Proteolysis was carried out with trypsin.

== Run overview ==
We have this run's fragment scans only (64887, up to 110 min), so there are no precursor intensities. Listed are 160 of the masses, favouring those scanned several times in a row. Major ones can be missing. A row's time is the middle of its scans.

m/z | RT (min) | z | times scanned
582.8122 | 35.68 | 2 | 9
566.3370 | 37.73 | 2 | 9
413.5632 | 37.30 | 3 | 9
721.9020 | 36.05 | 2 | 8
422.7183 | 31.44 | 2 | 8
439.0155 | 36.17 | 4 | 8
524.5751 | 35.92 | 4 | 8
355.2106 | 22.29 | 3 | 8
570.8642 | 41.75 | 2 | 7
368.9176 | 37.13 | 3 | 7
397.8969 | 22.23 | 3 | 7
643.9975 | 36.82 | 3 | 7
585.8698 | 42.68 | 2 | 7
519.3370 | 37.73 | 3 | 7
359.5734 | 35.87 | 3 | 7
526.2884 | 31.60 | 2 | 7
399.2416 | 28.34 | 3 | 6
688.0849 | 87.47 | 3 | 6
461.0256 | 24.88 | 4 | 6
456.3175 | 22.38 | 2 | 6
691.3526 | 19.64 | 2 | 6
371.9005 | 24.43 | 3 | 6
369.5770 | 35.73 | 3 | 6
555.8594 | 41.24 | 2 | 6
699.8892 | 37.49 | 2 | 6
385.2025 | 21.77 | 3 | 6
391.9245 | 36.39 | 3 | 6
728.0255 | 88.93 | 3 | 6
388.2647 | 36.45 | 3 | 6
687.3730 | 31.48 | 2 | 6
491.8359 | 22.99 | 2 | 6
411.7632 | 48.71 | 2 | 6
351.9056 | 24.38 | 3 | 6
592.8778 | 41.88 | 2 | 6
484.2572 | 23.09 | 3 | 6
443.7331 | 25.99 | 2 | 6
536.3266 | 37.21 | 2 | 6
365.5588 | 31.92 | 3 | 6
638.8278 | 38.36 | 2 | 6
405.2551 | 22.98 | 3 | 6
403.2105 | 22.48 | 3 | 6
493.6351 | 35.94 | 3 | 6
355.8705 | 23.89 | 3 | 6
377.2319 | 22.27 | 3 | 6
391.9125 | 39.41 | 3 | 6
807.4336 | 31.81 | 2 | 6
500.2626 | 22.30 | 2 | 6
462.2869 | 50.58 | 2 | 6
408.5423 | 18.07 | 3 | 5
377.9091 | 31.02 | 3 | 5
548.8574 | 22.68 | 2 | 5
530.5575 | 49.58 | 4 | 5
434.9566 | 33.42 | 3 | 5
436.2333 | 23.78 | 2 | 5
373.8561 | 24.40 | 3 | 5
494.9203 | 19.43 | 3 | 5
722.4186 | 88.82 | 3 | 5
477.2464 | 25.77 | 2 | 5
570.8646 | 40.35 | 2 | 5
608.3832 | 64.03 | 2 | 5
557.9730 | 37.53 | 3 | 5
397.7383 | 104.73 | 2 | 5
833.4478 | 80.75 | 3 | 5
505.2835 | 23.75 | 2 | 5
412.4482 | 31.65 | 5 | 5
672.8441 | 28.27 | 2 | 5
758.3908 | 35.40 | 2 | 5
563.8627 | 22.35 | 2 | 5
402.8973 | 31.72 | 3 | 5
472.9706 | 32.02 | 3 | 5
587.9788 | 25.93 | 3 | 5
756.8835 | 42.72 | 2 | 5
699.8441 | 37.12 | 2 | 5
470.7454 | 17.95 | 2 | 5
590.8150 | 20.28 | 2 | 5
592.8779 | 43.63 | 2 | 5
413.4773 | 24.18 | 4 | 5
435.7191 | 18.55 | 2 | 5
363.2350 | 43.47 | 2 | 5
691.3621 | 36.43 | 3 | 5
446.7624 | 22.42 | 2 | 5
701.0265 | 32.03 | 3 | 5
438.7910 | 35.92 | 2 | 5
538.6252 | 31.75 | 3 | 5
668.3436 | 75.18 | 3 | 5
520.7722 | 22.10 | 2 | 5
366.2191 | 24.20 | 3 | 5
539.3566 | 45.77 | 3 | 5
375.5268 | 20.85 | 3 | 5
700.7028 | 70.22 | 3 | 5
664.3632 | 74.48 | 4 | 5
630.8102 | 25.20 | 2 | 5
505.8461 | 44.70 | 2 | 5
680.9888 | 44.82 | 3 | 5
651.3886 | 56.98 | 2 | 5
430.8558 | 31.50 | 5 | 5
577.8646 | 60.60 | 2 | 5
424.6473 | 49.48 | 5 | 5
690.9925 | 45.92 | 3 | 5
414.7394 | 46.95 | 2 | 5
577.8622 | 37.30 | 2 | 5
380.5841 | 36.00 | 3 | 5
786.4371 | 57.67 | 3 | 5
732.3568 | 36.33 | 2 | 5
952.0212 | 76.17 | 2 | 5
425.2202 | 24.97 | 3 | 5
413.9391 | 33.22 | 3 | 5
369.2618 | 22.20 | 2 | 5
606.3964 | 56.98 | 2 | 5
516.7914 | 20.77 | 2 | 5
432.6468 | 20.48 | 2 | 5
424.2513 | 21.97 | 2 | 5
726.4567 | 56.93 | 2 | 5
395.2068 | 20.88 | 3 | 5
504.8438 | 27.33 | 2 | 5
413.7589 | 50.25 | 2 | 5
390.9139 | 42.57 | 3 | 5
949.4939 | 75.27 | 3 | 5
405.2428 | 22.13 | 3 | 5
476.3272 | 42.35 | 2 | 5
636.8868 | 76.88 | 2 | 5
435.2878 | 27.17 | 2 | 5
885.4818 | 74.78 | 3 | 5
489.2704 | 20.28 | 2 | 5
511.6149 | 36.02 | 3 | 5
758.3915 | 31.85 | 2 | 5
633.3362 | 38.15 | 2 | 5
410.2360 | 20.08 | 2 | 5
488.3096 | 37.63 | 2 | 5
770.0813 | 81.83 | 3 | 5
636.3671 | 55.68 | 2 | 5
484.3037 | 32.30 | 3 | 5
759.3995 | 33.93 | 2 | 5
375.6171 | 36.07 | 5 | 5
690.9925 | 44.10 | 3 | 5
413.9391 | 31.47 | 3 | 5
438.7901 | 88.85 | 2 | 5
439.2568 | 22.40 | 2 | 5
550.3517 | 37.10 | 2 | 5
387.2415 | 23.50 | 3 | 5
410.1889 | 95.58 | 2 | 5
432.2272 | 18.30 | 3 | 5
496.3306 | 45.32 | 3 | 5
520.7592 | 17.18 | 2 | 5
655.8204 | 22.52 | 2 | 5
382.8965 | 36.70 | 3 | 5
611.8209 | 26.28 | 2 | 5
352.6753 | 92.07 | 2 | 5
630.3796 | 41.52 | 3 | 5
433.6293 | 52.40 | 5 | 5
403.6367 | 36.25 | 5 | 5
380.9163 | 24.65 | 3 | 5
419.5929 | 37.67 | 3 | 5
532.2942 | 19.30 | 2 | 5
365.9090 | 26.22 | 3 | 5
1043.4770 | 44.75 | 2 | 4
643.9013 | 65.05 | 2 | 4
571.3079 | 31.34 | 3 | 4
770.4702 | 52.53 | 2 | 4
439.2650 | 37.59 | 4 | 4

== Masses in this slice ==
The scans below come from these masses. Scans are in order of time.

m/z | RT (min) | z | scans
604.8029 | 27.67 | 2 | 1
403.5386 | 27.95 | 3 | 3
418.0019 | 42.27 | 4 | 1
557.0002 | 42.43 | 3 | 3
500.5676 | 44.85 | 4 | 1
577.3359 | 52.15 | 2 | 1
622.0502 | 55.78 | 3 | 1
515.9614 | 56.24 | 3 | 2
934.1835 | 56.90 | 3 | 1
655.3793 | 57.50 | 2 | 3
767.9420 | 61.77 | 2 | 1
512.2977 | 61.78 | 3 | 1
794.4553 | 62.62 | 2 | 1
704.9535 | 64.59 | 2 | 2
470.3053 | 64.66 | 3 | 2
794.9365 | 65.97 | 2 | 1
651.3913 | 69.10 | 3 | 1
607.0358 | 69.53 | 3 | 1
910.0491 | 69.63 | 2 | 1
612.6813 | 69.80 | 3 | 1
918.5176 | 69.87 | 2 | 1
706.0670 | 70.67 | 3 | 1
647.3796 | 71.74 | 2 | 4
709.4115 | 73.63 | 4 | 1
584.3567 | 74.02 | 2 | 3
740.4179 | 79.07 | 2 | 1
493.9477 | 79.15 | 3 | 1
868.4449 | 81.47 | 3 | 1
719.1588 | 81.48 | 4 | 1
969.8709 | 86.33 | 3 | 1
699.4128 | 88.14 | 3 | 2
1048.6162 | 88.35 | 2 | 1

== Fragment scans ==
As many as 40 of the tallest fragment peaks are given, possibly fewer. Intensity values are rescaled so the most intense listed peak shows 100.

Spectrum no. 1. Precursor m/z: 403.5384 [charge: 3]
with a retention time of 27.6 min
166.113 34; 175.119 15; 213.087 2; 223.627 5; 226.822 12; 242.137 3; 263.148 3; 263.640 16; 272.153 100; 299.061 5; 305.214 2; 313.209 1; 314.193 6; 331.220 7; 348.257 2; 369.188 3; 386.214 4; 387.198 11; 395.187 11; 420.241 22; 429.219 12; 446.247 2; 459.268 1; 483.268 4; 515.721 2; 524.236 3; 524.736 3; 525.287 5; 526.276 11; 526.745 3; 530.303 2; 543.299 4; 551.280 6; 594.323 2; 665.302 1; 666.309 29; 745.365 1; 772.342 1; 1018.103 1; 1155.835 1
Top candidate: [TMTpro]-DMDPDRR [99%]
Fragment ions:
166.113	y2 2+
175.119	y1
213.087	internal DP
223.627	y3 2+
263.148	y4-H2O 2+
263.640	y4-NH3 2+
272.153	y4 2+
305.214	whole tag
313.209	y2-H2O
314.193	y2-NH3
331.220	y2
369.188	internal PDR
395.187	y6 2+
420.241	b1
429.219	y3-NH3
446.247	y3
525.287	y4-H2O
526.276	y4-NH3
543.299	y4
551.280	b2
666.309	b3
772.342	y6-NH3

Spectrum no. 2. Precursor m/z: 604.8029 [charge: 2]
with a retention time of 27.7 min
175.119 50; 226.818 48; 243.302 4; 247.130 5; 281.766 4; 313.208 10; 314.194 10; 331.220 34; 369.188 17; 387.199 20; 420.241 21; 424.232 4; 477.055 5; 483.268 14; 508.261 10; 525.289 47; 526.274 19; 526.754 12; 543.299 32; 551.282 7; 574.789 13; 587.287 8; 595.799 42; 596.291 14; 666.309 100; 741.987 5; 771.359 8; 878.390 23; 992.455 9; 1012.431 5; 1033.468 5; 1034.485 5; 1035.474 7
The same neutral mass as scan 1, at another charge and at about the same time. Shared peaks include scan 1's b1, b2, b3, y1, y2 and y4.
Top candidate: [TMTpro]-DMDPDRR [95%]
Fragment ions:
175.119	y1
313.208	y2-H2O
314.194	y2-NH3
331.220	y2
369.188	internal PDR
420.241	b1
525.289	y4-H2O
526.274	y4-NH3
543.299	y4
551.282	b2
595.799	parent-H2O 2+
596.291	parent-NH3 2+
666.309	b3
771.359	y6-H2O
878.390	b5
1034.485	b6

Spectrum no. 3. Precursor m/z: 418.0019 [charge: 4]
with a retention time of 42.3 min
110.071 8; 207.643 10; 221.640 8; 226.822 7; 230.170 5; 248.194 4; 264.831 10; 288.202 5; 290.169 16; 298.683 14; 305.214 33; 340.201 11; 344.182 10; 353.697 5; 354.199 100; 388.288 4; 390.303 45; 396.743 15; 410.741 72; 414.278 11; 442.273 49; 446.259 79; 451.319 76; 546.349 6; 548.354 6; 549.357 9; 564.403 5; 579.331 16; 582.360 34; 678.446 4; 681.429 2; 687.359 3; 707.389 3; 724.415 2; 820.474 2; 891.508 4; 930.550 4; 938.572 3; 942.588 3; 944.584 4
Top candidate: [TMTpro]-HHQLAPVMK[TMTpro] [99%]
Fragment ions:
110.071	imm. H
221.640	b1 2+
290.169	b2 2+
305.214	whole tag
354.199	b3 2+
410.741	b4 2+
414.278	a1
442.273	b1
446.259	b5 2+
451.319	y1
579.331	b2
582.360	y2
681.429	y3
707.389	b3
820.474	b4
891.508	b5

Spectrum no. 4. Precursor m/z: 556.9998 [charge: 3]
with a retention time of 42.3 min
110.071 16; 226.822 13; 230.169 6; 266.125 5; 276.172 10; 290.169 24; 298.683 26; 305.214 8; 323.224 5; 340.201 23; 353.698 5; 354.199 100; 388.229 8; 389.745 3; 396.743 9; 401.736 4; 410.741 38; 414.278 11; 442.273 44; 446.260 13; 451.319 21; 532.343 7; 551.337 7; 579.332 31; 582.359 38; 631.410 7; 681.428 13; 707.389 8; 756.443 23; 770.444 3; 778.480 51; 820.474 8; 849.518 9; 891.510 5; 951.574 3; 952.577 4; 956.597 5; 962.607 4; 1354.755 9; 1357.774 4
Same neutral mass as scan 3, in a different charge state and at about the same time. Shared peaks include that scan's b3 2+, b4, b4 2+, b5, b5 2+, y1, y2 and y3.
Top candidate: [TMTpro]-HHQLAPVMK[TMTpro] [99%]
Fragment ions:
110.071	imm. H
266.125	internal HQ
290.169	b2 2+
305.214	whole tag
354.199	b3 2+
389.745	y4 2+
401.736	b4-H2O 2+
410.741	b4 2+
414.278	a1
442.273	b1
446.260	b5 2+
451.319	y1
551.337	a2
579.332	b2
582.359	y2
681.428	y3
707.389	b3
778.480	y4
820.474	b4
849.518	y5
891.510	b5
962.607	y6

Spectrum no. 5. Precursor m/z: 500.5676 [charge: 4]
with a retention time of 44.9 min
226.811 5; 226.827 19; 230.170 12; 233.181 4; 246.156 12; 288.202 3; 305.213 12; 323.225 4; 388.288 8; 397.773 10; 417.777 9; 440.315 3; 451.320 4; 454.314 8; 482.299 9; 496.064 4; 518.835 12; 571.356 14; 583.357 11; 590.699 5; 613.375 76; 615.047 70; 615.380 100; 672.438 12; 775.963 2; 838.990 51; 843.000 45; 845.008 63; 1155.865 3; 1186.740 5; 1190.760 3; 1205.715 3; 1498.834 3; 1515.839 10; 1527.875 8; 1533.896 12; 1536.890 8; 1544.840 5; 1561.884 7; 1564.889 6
Top candidate: [TMTpro]-GK[TMTpro]IEENK[TMTpro]LR [90%]
Fragment ions:
288.202	y2
305.213	whole tag
397.773	b2 2+
417.777	y4 2+
454.314	b3 2+
482.299	y5 2+
496.064	parent-H2O 4+
518.835	b4 2+
571.356	b7 3+
583.357	b5 2+
1205.715	y7

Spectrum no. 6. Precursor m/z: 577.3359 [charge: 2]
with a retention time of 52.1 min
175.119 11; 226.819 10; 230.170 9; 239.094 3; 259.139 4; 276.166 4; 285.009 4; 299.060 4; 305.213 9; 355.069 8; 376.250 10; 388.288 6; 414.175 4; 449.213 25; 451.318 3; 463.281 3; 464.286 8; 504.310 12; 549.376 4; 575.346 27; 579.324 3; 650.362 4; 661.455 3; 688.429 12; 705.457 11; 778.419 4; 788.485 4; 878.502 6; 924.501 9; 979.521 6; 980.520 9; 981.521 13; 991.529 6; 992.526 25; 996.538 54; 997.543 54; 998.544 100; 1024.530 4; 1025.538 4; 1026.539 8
Top candidate: [TMTpro]-AQALQYR [25%]; or [TMTpro]-AQLAQYR [20%]; or none of these [55%]
Fragment ions for the leading candidate:
175.119	y1
305.213	whole tag
376.250	b1
449.213	y3-NH3
504.310	b2
575.346	b3
579.324	y4
650.362	y5
688.429	b4
778.419	y6

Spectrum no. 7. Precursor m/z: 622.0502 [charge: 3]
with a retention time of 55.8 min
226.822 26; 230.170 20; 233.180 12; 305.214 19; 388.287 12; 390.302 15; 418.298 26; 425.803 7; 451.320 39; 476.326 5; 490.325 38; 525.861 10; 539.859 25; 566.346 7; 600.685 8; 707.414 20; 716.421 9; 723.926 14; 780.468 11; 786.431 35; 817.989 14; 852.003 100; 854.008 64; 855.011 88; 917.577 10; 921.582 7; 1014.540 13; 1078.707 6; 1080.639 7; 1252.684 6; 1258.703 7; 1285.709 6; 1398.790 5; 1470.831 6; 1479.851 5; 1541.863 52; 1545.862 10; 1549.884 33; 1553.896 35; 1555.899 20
Top candidate: [TMTpro]-IK[TMTpro]EVYGDK[TMTpro] [99%]
Fragment ions:
305.214	whole tag
390.302	a1
418.298	b1
425.803	b2 2+
451.320	y1
490.325	b3 2+
539.859	b4 2+
566.346	y2
707.414	b7 2+
723.926	y7 2+
786.431	y4
1014.540	y6
1078.707	b4

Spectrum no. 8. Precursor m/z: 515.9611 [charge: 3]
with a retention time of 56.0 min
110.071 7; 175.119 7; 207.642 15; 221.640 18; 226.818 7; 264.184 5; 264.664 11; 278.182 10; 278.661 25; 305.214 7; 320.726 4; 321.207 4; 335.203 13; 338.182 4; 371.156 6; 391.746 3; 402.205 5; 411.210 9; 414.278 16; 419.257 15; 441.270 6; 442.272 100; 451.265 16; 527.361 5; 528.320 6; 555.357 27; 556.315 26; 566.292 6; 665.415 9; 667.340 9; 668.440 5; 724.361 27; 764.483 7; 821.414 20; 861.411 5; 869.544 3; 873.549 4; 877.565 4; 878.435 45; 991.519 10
Top candidate: [TMTpro]-HLLGPGTDIYR [99%]
Fragment ions:
110.071	imm. H
175.119	y1
221.640	b1 2+
278.182	b2 2+
305.214	whole tag
338.182	y2
371.156	internal PGTD
402.205	y7-H2O 2+
411.210	y7 2+
414.278	a1
442.272	b1
451.265	y3
527.361	a2
555.357	b2
566.292	y4
667.340	y5
668.440	b3
724.361	y6
821.414	y7
861.411	y8-NH3
878.435	y8
991.519	y9

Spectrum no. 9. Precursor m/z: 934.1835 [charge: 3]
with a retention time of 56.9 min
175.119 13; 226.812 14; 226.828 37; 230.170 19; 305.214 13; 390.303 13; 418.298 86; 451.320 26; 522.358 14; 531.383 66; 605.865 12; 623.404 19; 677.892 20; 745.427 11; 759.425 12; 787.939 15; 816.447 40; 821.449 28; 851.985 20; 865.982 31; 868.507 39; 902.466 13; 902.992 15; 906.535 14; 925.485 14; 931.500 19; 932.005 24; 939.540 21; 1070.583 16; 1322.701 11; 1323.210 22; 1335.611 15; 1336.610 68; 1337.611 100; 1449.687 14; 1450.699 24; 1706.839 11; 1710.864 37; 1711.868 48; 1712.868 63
Top candidate: [TMTpro]-DK[TMTpro]ASTVGSYGGVMAGSTTAK[TMTpro] [99%]
Fragment ions:
305.214	whole tag
451.320	y1
522.358	y2
605.865	b6 2+
623.404	y3
677.892	b8 2+
759.425	b9 2+
787.939	b10 2+
816.447	b11 2+
865.982	b12 2+
868.507	y6
931.500	b13 2+
932.005	b13 2+ iso1
939.540	y7
1070.583	y8

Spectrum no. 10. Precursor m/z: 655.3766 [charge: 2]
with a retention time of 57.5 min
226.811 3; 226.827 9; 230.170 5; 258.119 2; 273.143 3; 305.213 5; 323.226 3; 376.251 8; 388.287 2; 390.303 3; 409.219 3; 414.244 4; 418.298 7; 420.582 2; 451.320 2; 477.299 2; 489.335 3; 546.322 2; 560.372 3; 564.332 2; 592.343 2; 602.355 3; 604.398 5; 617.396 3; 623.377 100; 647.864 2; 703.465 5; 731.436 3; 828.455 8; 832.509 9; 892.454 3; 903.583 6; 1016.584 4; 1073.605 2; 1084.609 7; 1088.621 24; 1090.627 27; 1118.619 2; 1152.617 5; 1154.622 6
Top candidate: [TMTpro]-ISVVEVM[Oxidation]GR [90%]
Fragment ions:
305.213	whole tag
390.303	a1
414.244	y4-CH4SO
418.298	b1
604.398	b3
623.377	parent-CH4SO 2+
703.465	b4
828.455	y8-CH4SO
832.509	b5
892.454	y8

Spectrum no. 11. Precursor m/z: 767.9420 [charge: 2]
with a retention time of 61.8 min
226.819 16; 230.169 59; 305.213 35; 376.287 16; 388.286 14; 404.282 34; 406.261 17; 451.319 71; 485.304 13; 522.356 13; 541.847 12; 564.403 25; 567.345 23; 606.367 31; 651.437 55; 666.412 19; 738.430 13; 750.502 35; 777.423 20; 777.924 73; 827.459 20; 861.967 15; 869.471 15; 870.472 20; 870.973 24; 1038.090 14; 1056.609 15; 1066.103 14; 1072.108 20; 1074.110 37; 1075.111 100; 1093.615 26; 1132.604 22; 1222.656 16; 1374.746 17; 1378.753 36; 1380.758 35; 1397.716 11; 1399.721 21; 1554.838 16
Top candidate: [TMTpro]-VYVMSEAK[TMTpro] [99%]
Fragment ions:
305.213	whole tag
376.287	a1
404.282	b1
451.319	y1
522.356	y2
567.345	b2
666.412	b3
738.430	y4
869.471	y5
Apparently also in the isolation window: [TMTpro]-TMK[TMTpro]LEGGNDVSLK[TMTpro]/3 at m/z 768.78, with y2 564.403, y3 651.437, y4 750.502, y8 1093.615, y9 1222.656, b9 1554.838

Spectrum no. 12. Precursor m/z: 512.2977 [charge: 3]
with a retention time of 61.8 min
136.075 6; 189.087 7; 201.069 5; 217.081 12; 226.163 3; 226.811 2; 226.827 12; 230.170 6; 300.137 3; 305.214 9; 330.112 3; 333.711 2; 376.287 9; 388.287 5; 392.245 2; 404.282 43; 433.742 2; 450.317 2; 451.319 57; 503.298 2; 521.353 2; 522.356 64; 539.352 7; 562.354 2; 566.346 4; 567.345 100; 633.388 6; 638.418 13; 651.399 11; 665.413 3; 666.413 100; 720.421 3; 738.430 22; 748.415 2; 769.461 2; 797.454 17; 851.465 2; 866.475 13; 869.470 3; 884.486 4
The same neutral mass as scan 11, at another charge and at about the same time. The peaks in common include scan 11's b1, b2, b3, y1, y2, y4 and y5.
Top candidate: [TMTpro]-VYVMSEAK[TMTpro] [99%]
Fragment ions:
136.075	imm. Y
189.087	internal SE-CO
217.081	internal SE
226.163	y1 2+
305.214	whole tag
376.287	a1
404.282	b1
451.319	y1
522.356	y2
539.352	a2
567.345	b2
633.388	y3-H2O
638.418	a3
651.399	y3
666.413	b3
720.421	y4-H2O
738.430	y4
769.461	a4
797.454	b4
851.465	y5-H2O
866.475	b5-H2O
869.470	y5
884.486	b5

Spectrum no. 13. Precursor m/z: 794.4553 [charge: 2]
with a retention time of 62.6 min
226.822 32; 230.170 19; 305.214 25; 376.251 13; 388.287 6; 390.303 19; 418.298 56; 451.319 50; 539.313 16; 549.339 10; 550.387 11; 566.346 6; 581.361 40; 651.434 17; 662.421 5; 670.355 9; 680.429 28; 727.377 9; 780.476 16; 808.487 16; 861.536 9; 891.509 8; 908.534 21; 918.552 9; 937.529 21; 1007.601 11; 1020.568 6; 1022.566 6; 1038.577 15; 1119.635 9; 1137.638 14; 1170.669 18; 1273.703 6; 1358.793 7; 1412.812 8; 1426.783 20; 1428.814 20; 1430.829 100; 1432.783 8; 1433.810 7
Top candidate: [TMTpro]-AYMGPVVDK[TMTpro] [99%]
Fragment ions:
305.214	whole tag
376.251	b1
451.319	y1
539.313	b2
566.346	y2
670.355	b3
727.377	b4
861.536	y5
918.552	y6
1022.566	b7
Apparently also in the isolation window: [TMTpro]-LYVQETVK[TMTpro]/2 at m/z 794.48, with y2 550.387, b2 581.361, y3 651.434, b3 680.429, y4 780.476, b4 808.487, y5 908.534, b5 937.529, y6 1007.601, b6 1038.577, y7 1170.669

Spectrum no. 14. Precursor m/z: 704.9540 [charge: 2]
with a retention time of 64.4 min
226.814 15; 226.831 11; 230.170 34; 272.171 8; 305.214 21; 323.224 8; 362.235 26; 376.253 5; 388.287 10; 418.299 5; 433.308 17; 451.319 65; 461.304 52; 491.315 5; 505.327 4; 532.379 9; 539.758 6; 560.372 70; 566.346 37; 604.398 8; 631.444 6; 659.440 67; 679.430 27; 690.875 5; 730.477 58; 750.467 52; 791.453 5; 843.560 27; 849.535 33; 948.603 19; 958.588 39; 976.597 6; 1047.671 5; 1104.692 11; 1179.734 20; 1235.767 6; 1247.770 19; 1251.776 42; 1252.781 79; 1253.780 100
Top candidate: [TMTpro]-GVVVAIDK[TMTpro] [99%]
Fragment ions:
305.214	whole tag
362.235	b1
433.308	a2
451.319	y1
461.304	b2
532.379	a3
560.372	b3
566.346	y2
631.444	a4
659.440	b4
679.430	y3
730.477	b5
750.467	y4
843.560	b6
849.535	y5
948.603	y6
958.588	b7
1047.671	y7

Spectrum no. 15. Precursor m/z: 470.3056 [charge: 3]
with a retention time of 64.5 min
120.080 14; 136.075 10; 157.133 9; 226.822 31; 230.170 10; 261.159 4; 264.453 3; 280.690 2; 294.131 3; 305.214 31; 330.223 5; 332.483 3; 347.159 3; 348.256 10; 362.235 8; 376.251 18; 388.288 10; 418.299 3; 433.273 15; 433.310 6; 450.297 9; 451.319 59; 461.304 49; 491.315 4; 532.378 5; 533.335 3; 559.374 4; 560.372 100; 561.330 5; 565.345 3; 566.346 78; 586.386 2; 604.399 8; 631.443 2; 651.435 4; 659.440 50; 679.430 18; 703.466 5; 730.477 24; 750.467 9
Same neutral mass as scan 14, at another charge and at about the same time. Shared peaks include scan 14's b2, b3, b4, b5, y1, y2, y3 and y4.
Top candidate: [TMTpro]-GVVVAIDK[TMTpro] [99%]
Fragment ions:
305.214	whole tag
362.235	b1
433.310	a2
451.319	y1
461.304	b2
532.378	a3
560.372	b3
566.346	y2
631.443	a4
659.440	b4
679.430	y3
730.477	b5
750.467	y4

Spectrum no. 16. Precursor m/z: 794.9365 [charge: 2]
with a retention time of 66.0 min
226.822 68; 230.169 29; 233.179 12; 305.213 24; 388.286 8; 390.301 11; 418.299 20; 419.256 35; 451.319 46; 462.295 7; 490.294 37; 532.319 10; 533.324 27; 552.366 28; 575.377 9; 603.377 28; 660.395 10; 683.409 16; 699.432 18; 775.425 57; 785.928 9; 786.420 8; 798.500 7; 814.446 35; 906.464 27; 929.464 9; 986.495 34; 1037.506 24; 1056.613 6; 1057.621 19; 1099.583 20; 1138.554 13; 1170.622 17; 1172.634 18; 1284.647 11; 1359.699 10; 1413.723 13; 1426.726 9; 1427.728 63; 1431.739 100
Top candidate: [TMTpro]-NALGDMMTK[TMTpro] [99%]
Fragment ions:
305.213	whole tag
419.256	b1
451.319	y1
462.295	a2
490.294	b2
552.366	y2
575.377	a3
603.377	b3
660.395	b4
683.409	y3
775.425	b5
785.928	parent-H2O 2+
786.420	parent-NH3 2+
814.446	y4
906.464	b6
986.495	y6
1037.506	b7
1099.583	y7
1138.554	b8
1170.622	y8

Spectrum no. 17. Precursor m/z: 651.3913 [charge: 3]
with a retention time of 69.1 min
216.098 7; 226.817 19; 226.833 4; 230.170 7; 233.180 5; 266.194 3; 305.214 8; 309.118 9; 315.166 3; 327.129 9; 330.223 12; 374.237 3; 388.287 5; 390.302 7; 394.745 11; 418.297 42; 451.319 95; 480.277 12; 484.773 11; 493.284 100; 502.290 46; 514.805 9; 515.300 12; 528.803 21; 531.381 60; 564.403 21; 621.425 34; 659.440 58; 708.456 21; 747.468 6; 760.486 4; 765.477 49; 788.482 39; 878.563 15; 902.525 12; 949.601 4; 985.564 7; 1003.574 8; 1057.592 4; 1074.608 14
Top candidate: [TMTpro]-IIQENTALGSGIK[TMTpro] [99%]
Fragment ions:
216.098	internal NT
305.214	whole tag
315.166	internal LGSG
374.237	y5-H2O 2+
390.302	a1
418.297	b1
451.319	y1
531.381	b2
564.403	y2
621.425	y3
659.440	b3
708.456	y4
747.468	y5-H2O
760.486	a4
765.477	y5
788.482	b4
878.563	y6
902.525	b5
949.601	y7
985.564	b6-H2O
1003.574	b6
1057.592	b7-NH3
1074.608	b7

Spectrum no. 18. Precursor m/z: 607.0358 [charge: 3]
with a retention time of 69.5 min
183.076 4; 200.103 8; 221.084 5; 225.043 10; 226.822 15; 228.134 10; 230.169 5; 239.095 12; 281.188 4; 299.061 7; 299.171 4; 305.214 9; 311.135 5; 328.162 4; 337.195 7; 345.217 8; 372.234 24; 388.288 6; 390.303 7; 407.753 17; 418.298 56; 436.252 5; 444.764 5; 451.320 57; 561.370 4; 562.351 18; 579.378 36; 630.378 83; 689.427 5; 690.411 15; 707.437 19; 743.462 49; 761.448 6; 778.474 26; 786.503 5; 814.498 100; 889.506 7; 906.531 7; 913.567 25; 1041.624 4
Top candidate: [TMTpro]-LPDLAVQAQQK[TMTpro] [99%]
Fragment ions:
200.103	internal QA
228.134	internal VQ
299.171	internal AVQ
305.214	whole tag
328.162	internal QAQ
390.303	a1
418.298	b1
451.320	y1
561.370	y2-H2O
562.351	y2-NH3
579.378	y2
630.378	b3
689.427	y3-H2O
690.411	y3-NH3
707.437	y3
743.462	b4
761.448	y4-NH3
778.474	y4
786.503	a5
814.498	b5
889.506	y5-NH3
906.531	y5
913.567	b6
1041.624	b7

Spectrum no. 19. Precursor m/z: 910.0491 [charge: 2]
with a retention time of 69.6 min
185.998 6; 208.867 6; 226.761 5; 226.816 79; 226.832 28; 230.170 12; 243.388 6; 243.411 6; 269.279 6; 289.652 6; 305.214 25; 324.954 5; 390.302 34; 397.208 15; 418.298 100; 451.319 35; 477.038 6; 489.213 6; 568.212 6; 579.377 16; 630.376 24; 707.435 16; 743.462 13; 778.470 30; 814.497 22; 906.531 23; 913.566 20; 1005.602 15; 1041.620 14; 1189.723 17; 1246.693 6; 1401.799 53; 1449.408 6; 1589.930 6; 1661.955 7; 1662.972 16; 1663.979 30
The same neutral mass as scan 18, in a different charge state and at about the same time. Recurring here: scan 18's b5, b6, b7, y1, y2, y3, y4 and y5.
Top candidate: [TMTpro]-LPDLAVQAQQK[TMTpro] [99%]
Fragment ions:
305.214	whole tag
390.302	a1
397.208	internal PDLA
418.298	b1
451.319	y1
579.377	y2
630.376	b3
707.435	y3
743.462	b4
778.470	y4
814.497	b5
906.531	y5
913.566	b6
1005.602	y6
1041.620	b7
1189.723	y8
1401.799	y10

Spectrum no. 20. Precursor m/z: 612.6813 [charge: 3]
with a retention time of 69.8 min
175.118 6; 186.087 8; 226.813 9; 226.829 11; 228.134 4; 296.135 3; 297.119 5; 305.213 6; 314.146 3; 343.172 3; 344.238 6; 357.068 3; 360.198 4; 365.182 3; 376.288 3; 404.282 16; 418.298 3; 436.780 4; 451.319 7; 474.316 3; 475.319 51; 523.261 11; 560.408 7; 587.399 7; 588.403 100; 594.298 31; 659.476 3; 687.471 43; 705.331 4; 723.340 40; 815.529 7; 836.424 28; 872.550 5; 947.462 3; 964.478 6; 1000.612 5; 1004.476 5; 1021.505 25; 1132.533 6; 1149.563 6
Top candidate: [TMTpro]-VALVQGQLEAYNAR [99%]
Fragment ions:
175.118	y1
186.087	internal QG
228.134	internal VQ
305.213	whole tag
314.146	internal QGQ
343.172	y3-NH3
360.198	y3
376.288	a1
404.282	b1
475.319	b2
523.261	y4
560.408	a3
588.403	b3
594.298	y5
659.476	a4
687.471	b4
705.331	y6-H2O
723.340	y6
815.529	b5
836.424	y7
872.550	b6
947.462	y8-NH3
964.478	y8
1000.612	b7
1004.476	y9-NH3
1021.505	y9
1132.533	y10-NH3
1149.563	y10

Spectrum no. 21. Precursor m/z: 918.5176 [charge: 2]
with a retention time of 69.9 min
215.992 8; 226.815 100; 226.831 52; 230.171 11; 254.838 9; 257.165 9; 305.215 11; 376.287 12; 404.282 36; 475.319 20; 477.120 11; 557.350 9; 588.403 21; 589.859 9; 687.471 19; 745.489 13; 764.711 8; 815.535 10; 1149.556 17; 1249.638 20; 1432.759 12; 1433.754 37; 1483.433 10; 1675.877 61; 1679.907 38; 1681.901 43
The same neutral mass as scan 20, at another charge and at about the same time. Shared peaks include scan 20's b1, b2, b3, b4, b5 and y10.
Top candidate: [TMTpro]-VALVQGQLEAYNAR [90%]
Fragment ions:
305.215	whole tag
376.287	a1
404.282	b1
475.319	b2
588.403	b3
687.471	b4
815.535	b5
1149.556	y10
1432.759	y13

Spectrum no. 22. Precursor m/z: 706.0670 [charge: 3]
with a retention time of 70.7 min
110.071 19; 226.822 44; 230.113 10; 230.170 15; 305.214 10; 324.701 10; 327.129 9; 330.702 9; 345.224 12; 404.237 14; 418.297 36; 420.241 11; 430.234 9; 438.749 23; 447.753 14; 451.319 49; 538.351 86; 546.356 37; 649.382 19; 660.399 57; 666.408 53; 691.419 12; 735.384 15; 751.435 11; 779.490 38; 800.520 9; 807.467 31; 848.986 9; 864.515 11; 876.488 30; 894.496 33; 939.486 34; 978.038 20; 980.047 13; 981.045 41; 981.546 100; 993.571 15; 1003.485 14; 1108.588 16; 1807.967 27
Top candidate: [TMTpro]-LQNFSVDTQLQSK[TMTpro] [99%]
Fragment ions:
230.113	internal TQ
305.214	whole tag
324.701	y3-H2O 2+
418.297	b1
451.319	y1
538.351	y2
546.356	b2
649.382	y3-NH3
660.399	b3
666.408	y3
779.490	y4
807.467	b4
876.488	b5-H2O
894.496	b5
993.571	b6
1108.588	b7
Apparently also in the isolation window: [TMTpro]-M[Oxidation]VVTLIHPIAM[Oxidation]DDGLR/3 at m/z 706.38, with y3 345.224, b4 751.435, b5 864.515, y9 1003.485

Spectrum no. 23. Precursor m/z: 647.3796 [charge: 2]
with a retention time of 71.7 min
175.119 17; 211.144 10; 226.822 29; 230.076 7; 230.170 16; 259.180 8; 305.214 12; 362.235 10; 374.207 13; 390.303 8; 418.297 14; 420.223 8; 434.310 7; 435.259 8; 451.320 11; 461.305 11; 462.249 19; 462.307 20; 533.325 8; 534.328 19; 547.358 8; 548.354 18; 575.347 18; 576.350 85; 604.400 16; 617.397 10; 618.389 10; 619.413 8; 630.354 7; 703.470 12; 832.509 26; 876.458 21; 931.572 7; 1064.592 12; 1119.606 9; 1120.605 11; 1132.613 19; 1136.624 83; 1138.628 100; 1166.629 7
Relative to scan 10, this peptide measures about 15.99 Da lighter. Recurring here: scan 10's b1, b3, b4 and b5. Moved by the same mass: scan 10's y8 to 876.458.
Top candidate: [TMTpro]-ISVVEVMGR [99%]
Fragment ions:
175.119	y1
305.214	whole tag
390.303	a1
418.297	b1
462.249	y4
604.400	b3
703.470	b4
832.509	b5
876.458	y8
931.572	b6

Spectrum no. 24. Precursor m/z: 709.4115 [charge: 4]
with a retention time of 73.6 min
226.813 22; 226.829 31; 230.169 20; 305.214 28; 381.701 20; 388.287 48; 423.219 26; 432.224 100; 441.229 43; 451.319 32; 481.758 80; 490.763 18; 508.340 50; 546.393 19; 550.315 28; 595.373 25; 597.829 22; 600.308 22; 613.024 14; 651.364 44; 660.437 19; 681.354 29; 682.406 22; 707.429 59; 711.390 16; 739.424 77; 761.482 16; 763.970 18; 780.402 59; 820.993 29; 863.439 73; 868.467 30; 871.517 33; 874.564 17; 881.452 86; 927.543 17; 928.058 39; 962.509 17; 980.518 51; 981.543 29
Top candidate: [TMTpro]-GSTTETVLTNLK[TMTpro]LEGSSGK[TMTpro] [99%]
Fragment ions:
305.214	whole tag
451.319	y1
508.340	y2
546.393	internal LK[TMTpro]
550.315	b3
595.373	y3
651.364	b4
660.437	internal NLK[TMTpro]
682.406	y4
707.429	y8 2+
739.424	y5
761.482	internal TNLK[TMTpro]
763.970	y9 2+
780.402	b5
820.993	y10 2+
863.439	b6-H2O
868.467	y6
871.517	y11 2+
881.452	b6
927.543	b12 2+
928.058	y12 2+
962.509	b7-H2O
980.518	b7
981.543	y7

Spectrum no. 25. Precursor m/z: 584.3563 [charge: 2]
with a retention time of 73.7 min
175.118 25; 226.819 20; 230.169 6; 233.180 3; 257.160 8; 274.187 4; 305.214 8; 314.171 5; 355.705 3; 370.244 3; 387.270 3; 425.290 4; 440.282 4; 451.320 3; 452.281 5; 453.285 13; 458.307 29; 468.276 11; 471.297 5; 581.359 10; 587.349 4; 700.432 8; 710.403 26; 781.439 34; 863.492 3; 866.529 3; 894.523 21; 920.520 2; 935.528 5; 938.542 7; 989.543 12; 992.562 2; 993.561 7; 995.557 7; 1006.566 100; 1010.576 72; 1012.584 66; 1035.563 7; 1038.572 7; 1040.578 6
Top candidate: [TMTpro]-YLEALVR [99%]
Fragment ions:
175.118	y1
257.160	y2-NH3
274.187	y2
305.214	whole tag
314.171	internal LEA
370.244	y3-NH3
387.270	y3
440.282	a1
458.307	y4
468.276	b1
581.359	b2
587.349	y5
700.432	y6
710.403	b3
781.439	b4
866.529	a5
894.523	b5

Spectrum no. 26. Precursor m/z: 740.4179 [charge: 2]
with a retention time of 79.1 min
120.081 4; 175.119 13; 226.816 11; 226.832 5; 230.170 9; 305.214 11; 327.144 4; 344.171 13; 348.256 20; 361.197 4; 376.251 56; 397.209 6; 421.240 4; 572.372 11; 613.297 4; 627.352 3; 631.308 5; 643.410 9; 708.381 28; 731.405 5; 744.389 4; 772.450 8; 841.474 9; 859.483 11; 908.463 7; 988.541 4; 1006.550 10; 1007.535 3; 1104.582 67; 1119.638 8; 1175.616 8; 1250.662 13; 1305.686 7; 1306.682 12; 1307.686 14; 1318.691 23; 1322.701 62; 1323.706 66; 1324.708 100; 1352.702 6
Top candidate: [TMTpro]-APVAESFIWR [99%]
Fragment ions:
120.081	imm. F
175.119	y1
305.214	whole tag
344.171	y2-NH3
348.256	a1
361.197	y2
376.251	b1
397.209	internal PVAE
572.372	b3
631.308	internal PVAESF
643.410	b4
708.381	y5
731.405	parent-H2O 2+
772.450	b5
841.474	b6-H2O
859.483	b6
908.463	y7
988.541	b7-H2O
1006.550	b7
1007.535	y8
1104.582	y9
1119.638	b8

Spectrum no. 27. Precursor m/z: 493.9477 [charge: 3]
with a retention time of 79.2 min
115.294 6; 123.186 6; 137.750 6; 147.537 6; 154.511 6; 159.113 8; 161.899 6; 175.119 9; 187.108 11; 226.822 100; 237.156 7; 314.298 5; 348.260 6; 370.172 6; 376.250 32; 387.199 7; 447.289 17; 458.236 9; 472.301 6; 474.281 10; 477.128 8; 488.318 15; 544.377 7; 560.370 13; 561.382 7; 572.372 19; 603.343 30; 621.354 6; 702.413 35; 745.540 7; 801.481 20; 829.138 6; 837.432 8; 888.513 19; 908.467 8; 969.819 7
The same neutral mass as scan 26, in a different charge state and at about the same time. Recurring here: scan 26's b1, b3, y1 and y7.
Top candidate: [TMTpro]-APVAESFIWR [99%]
Fragment ions:
175.119	y1
348.260	a1
376.250	b1
474.281	y3
544.377	a3
572.372	b3
603.343	y4-H2O
621.354	y4
837.432	y6
908.467	y7

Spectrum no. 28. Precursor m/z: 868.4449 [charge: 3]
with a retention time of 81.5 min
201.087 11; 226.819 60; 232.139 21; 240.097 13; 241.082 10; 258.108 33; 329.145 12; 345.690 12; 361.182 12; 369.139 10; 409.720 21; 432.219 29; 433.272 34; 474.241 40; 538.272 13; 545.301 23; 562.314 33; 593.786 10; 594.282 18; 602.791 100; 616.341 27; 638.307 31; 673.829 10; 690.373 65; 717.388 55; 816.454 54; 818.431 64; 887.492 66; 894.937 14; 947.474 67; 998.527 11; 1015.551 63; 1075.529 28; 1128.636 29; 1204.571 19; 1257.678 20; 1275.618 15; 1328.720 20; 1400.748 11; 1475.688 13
Top candidate: [TMTpro]-QEQQEQEAAELQAVTAIAEGR [99%]
Fragment ions:
201.087	internal EA
232.139	y2
240.097	internal EQ-H2O
258.108	internal EQ
329.145	internal QEA
361.182	y3
432.219	y4
433.272	b1
545.301	y5
562.314	b2
616.341	y6
690.373	b3
717.388	y7
816.454	y8
818.431	b4
887.492	y9
947.474	b5
998.527	y10-NH3
1015.551	y10
1075.529	b6
1128.636	y11
1204.571	b7
1257.678	y12
1275.618	b8
1328.720	y13
1475.688	b10

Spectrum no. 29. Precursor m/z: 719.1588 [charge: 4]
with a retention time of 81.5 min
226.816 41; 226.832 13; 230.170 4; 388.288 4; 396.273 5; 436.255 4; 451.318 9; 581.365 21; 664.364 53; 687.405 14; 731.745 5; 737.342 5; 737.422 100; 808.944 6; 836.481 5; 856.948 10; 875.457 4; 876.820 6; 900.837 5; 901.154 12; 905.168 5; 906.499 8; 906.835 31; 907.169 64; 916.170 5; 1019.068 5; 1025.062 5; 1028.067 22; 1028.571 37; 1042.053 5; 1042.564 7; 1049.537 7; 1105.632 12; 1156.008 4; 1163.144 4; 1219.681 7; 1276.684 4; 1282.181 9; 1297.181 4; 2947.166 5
Top candidate: [TMTpro]-MLDPNLLRNEPDAVAEK[TMTpro]LAR [90%]
Fragment ions:
396.273	y4 2+
436.255	b1
581.365	y8 2+
664.364	b3
687.405	y10 2+
737.422	y17 3+
808.944	y12 2+
856.948	b12 2+
875.457	b5
876.820	b18 3+
1042.053	b16 2+
1042.564	b16 2+ iso1
1105.632	y17 2+
1163.144	y18 2+
1219.681	y19 2+

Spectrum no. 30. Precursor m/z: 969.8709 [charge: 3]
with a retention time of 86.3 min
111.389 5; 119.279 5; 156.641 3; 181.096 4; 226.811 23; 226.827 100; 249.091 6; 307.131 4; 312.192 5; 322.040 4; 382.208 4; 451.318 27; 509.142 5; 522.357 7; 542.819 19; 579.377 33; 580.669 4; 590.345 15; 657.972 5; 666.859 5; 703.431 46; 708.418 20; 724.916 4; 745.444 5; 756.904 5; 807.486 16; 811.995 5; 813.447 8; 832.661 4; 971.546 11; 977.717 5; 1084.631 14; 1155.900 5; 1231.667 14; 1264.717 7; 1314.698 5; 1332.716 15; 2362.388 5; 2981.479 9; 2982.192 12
Top candidate: [TMTpro]-LGDLPGNLM[Oxidation]TPTILADSAVEGAK[TMTpro] [99%]
Fragment ions:
249.091	internal M[Oxidation]T
312.192	internal PTI
382.208	internal LPGN
451.318	y1
522.357	y2
579.377	y3
590.345	b3
703.431	b4
708.418	y4
807.486	y5
971.546	b7
1084.631	b8
1231.667	b9
1264.717	y10
1314.698	b10-H2O
1332.716	b10

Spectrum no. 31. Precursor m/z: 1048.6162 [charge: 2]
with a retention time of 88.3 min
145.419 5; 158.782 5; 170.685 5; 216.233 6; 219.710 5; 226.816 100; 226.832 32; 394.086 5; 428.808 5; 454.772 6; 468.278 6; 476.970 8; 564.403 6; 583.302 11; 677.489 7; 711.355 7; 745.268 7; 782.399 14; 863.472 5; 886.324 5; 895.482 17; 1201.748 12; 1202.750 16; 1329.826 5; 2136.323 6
Top candidate: [TMTpro]-YDQAIPALQDILK[TMTpro] [99%]
Fragment ions:
468.278	b1
564.403	y2
583.302	b2
677.489	y3
711.355	b3
782.399	b4
895.482	b5
1201.748	y8
1202.750	y8 iso1

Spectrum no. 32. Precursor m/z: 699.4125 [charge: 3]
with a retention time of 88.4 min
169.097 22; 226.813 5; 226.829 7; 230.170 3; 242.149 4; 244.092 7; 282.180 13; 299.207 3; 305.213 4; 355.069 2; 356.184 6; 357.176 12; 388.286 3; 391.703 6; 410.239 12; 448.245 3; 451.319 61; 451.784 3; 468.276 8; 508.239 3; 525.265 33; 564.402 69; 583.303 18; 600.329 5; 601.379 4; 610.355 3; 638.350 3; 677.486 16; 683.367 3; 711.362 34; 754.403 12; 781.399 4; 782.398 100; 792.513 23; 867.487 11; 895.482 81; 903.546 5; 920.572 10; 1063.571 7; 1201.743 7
The same neutral mass as scan 31, in a different charge state and at about the same time. Shared peaks include scan 31's b1, b2, b3, b4, b5, y2, y3 and y8.
Top candidate: [TMTpro]-YDQAIPALQDILK[TMTpro] [99%]
Fragment ions:
169.097	internal PA
242.149	internal LQ
244.092	internal DQ
282.180	internal AIP
305.213	whole tag
357.176	internal LQD
410.239	internal QAIP
451.319	y1
451.784	y5-H2O 2+
468.276	b1
525.265	internal PALQD
564.402	y2
583.303	b2
601.379	y8 2+
638.350	internal PALQDI
677.486	y3
683.367	a3
711.362	b3
754.403	a4
782.398	b4
792.513	y4
867.487	a5
895.482	b5
903.546	y5-NH3
920.572	y5
1063.571	b7
1201.743	y8

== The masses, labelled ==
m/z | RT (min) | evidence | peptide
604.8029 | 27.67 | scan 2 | [TMTpro]-DMDPDRR
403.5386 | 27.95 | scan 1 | [TMTpro]-DMDPDRR
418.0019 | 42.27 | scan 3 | [TMTpro]-HHQLAPVMK[TMTpro]
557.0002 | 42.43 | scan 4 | [TMTpro]-HHQLAPVMK[TMTpro]
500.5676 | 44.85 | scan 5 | [TMTpro]-GK[TMTpro]IEENK[TMTpro]LR
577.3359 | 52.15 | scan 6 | [TMTpro]-AQALQYR (only a guess)
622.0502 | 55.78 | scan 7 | [TMTpro]-IK[TMTpro]EVYGDK[TMTpro]
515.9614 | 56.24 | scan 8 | [TMTpro]-HLLGPGTDIYR
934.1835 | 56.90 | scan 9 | [TMTpro]-DK[TMTpro]ASTVGSYGGVMAGSTTAK[TMTpro]
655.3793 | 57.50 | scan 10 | [TMTpro]-ISVVEVM[Oxidation]GR
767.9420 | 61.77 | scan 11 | [TMTpro]-VYVMSEAK[TMTpro]
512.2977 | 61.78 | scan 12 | [TMTpro]-VYVMSEAK[TMTpro]
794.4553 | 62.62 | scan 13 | [TMTpro]-AYMGPVVDK[TMTpro]
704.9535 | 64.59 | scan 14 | [TMTpro]-GVVVAIDK[TMTpro]
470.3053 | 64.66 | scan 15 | [TMTpro]-GVVVAIDK[TMTpro]
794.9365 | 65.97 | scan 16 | [TMTpro]-NALGDMMTK[TMTpro]
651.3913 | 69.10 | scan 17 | [TMTpro]-IIQENTALGSGIK[TMTpro]
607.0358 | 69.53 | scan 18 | [TMTpro]-LPDLAVQAQQK[TMTpro]
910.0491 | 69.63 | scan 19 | [TMTpro]-LPDLAVQAQQK[TMTpro]
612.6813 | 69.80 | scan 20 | [TMTpro]-VALVQGQLEAYNAR
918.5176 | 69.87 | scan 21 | [TMTpro]-VALVQGQLEAYNAR
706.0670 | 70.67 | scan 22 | [TMTpro]-LQNFSVDTQLQSK[TMTpro]
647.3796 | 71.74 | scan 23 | [TMTpro]-ISVVEVMGR
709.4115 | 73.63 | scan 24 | [TMTpro]-GSTTETVLTNLK[TMTpro]LEGSSGK[TMTpro]
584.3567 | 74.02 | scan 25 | [TMTpro]-YLEALVR
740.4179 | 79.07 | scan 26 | [TMTpro]-APVAESFIWR
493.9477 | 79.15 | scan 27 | [TMTpro]-APVAESFIWR
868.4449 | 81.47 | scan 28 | [TMTpro]-QEQQEQEAAELQAVTAIAEGR
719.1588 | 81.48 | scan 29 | [TMTpro]-MLDPNLLRNEPDAVAEK[TMTpro]LAR
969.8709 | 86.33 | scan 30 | [TMTpro]-LGDLPGNLM[Oxidation]TPTILADSAVEGAK[TMTpro]
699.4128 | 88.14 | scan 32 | [TMTpro]-YDQAIPALQDILK[TMTpro]
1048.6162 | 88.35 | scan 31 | [TMTpro]-YDQAIPALQDILK[TMTpro]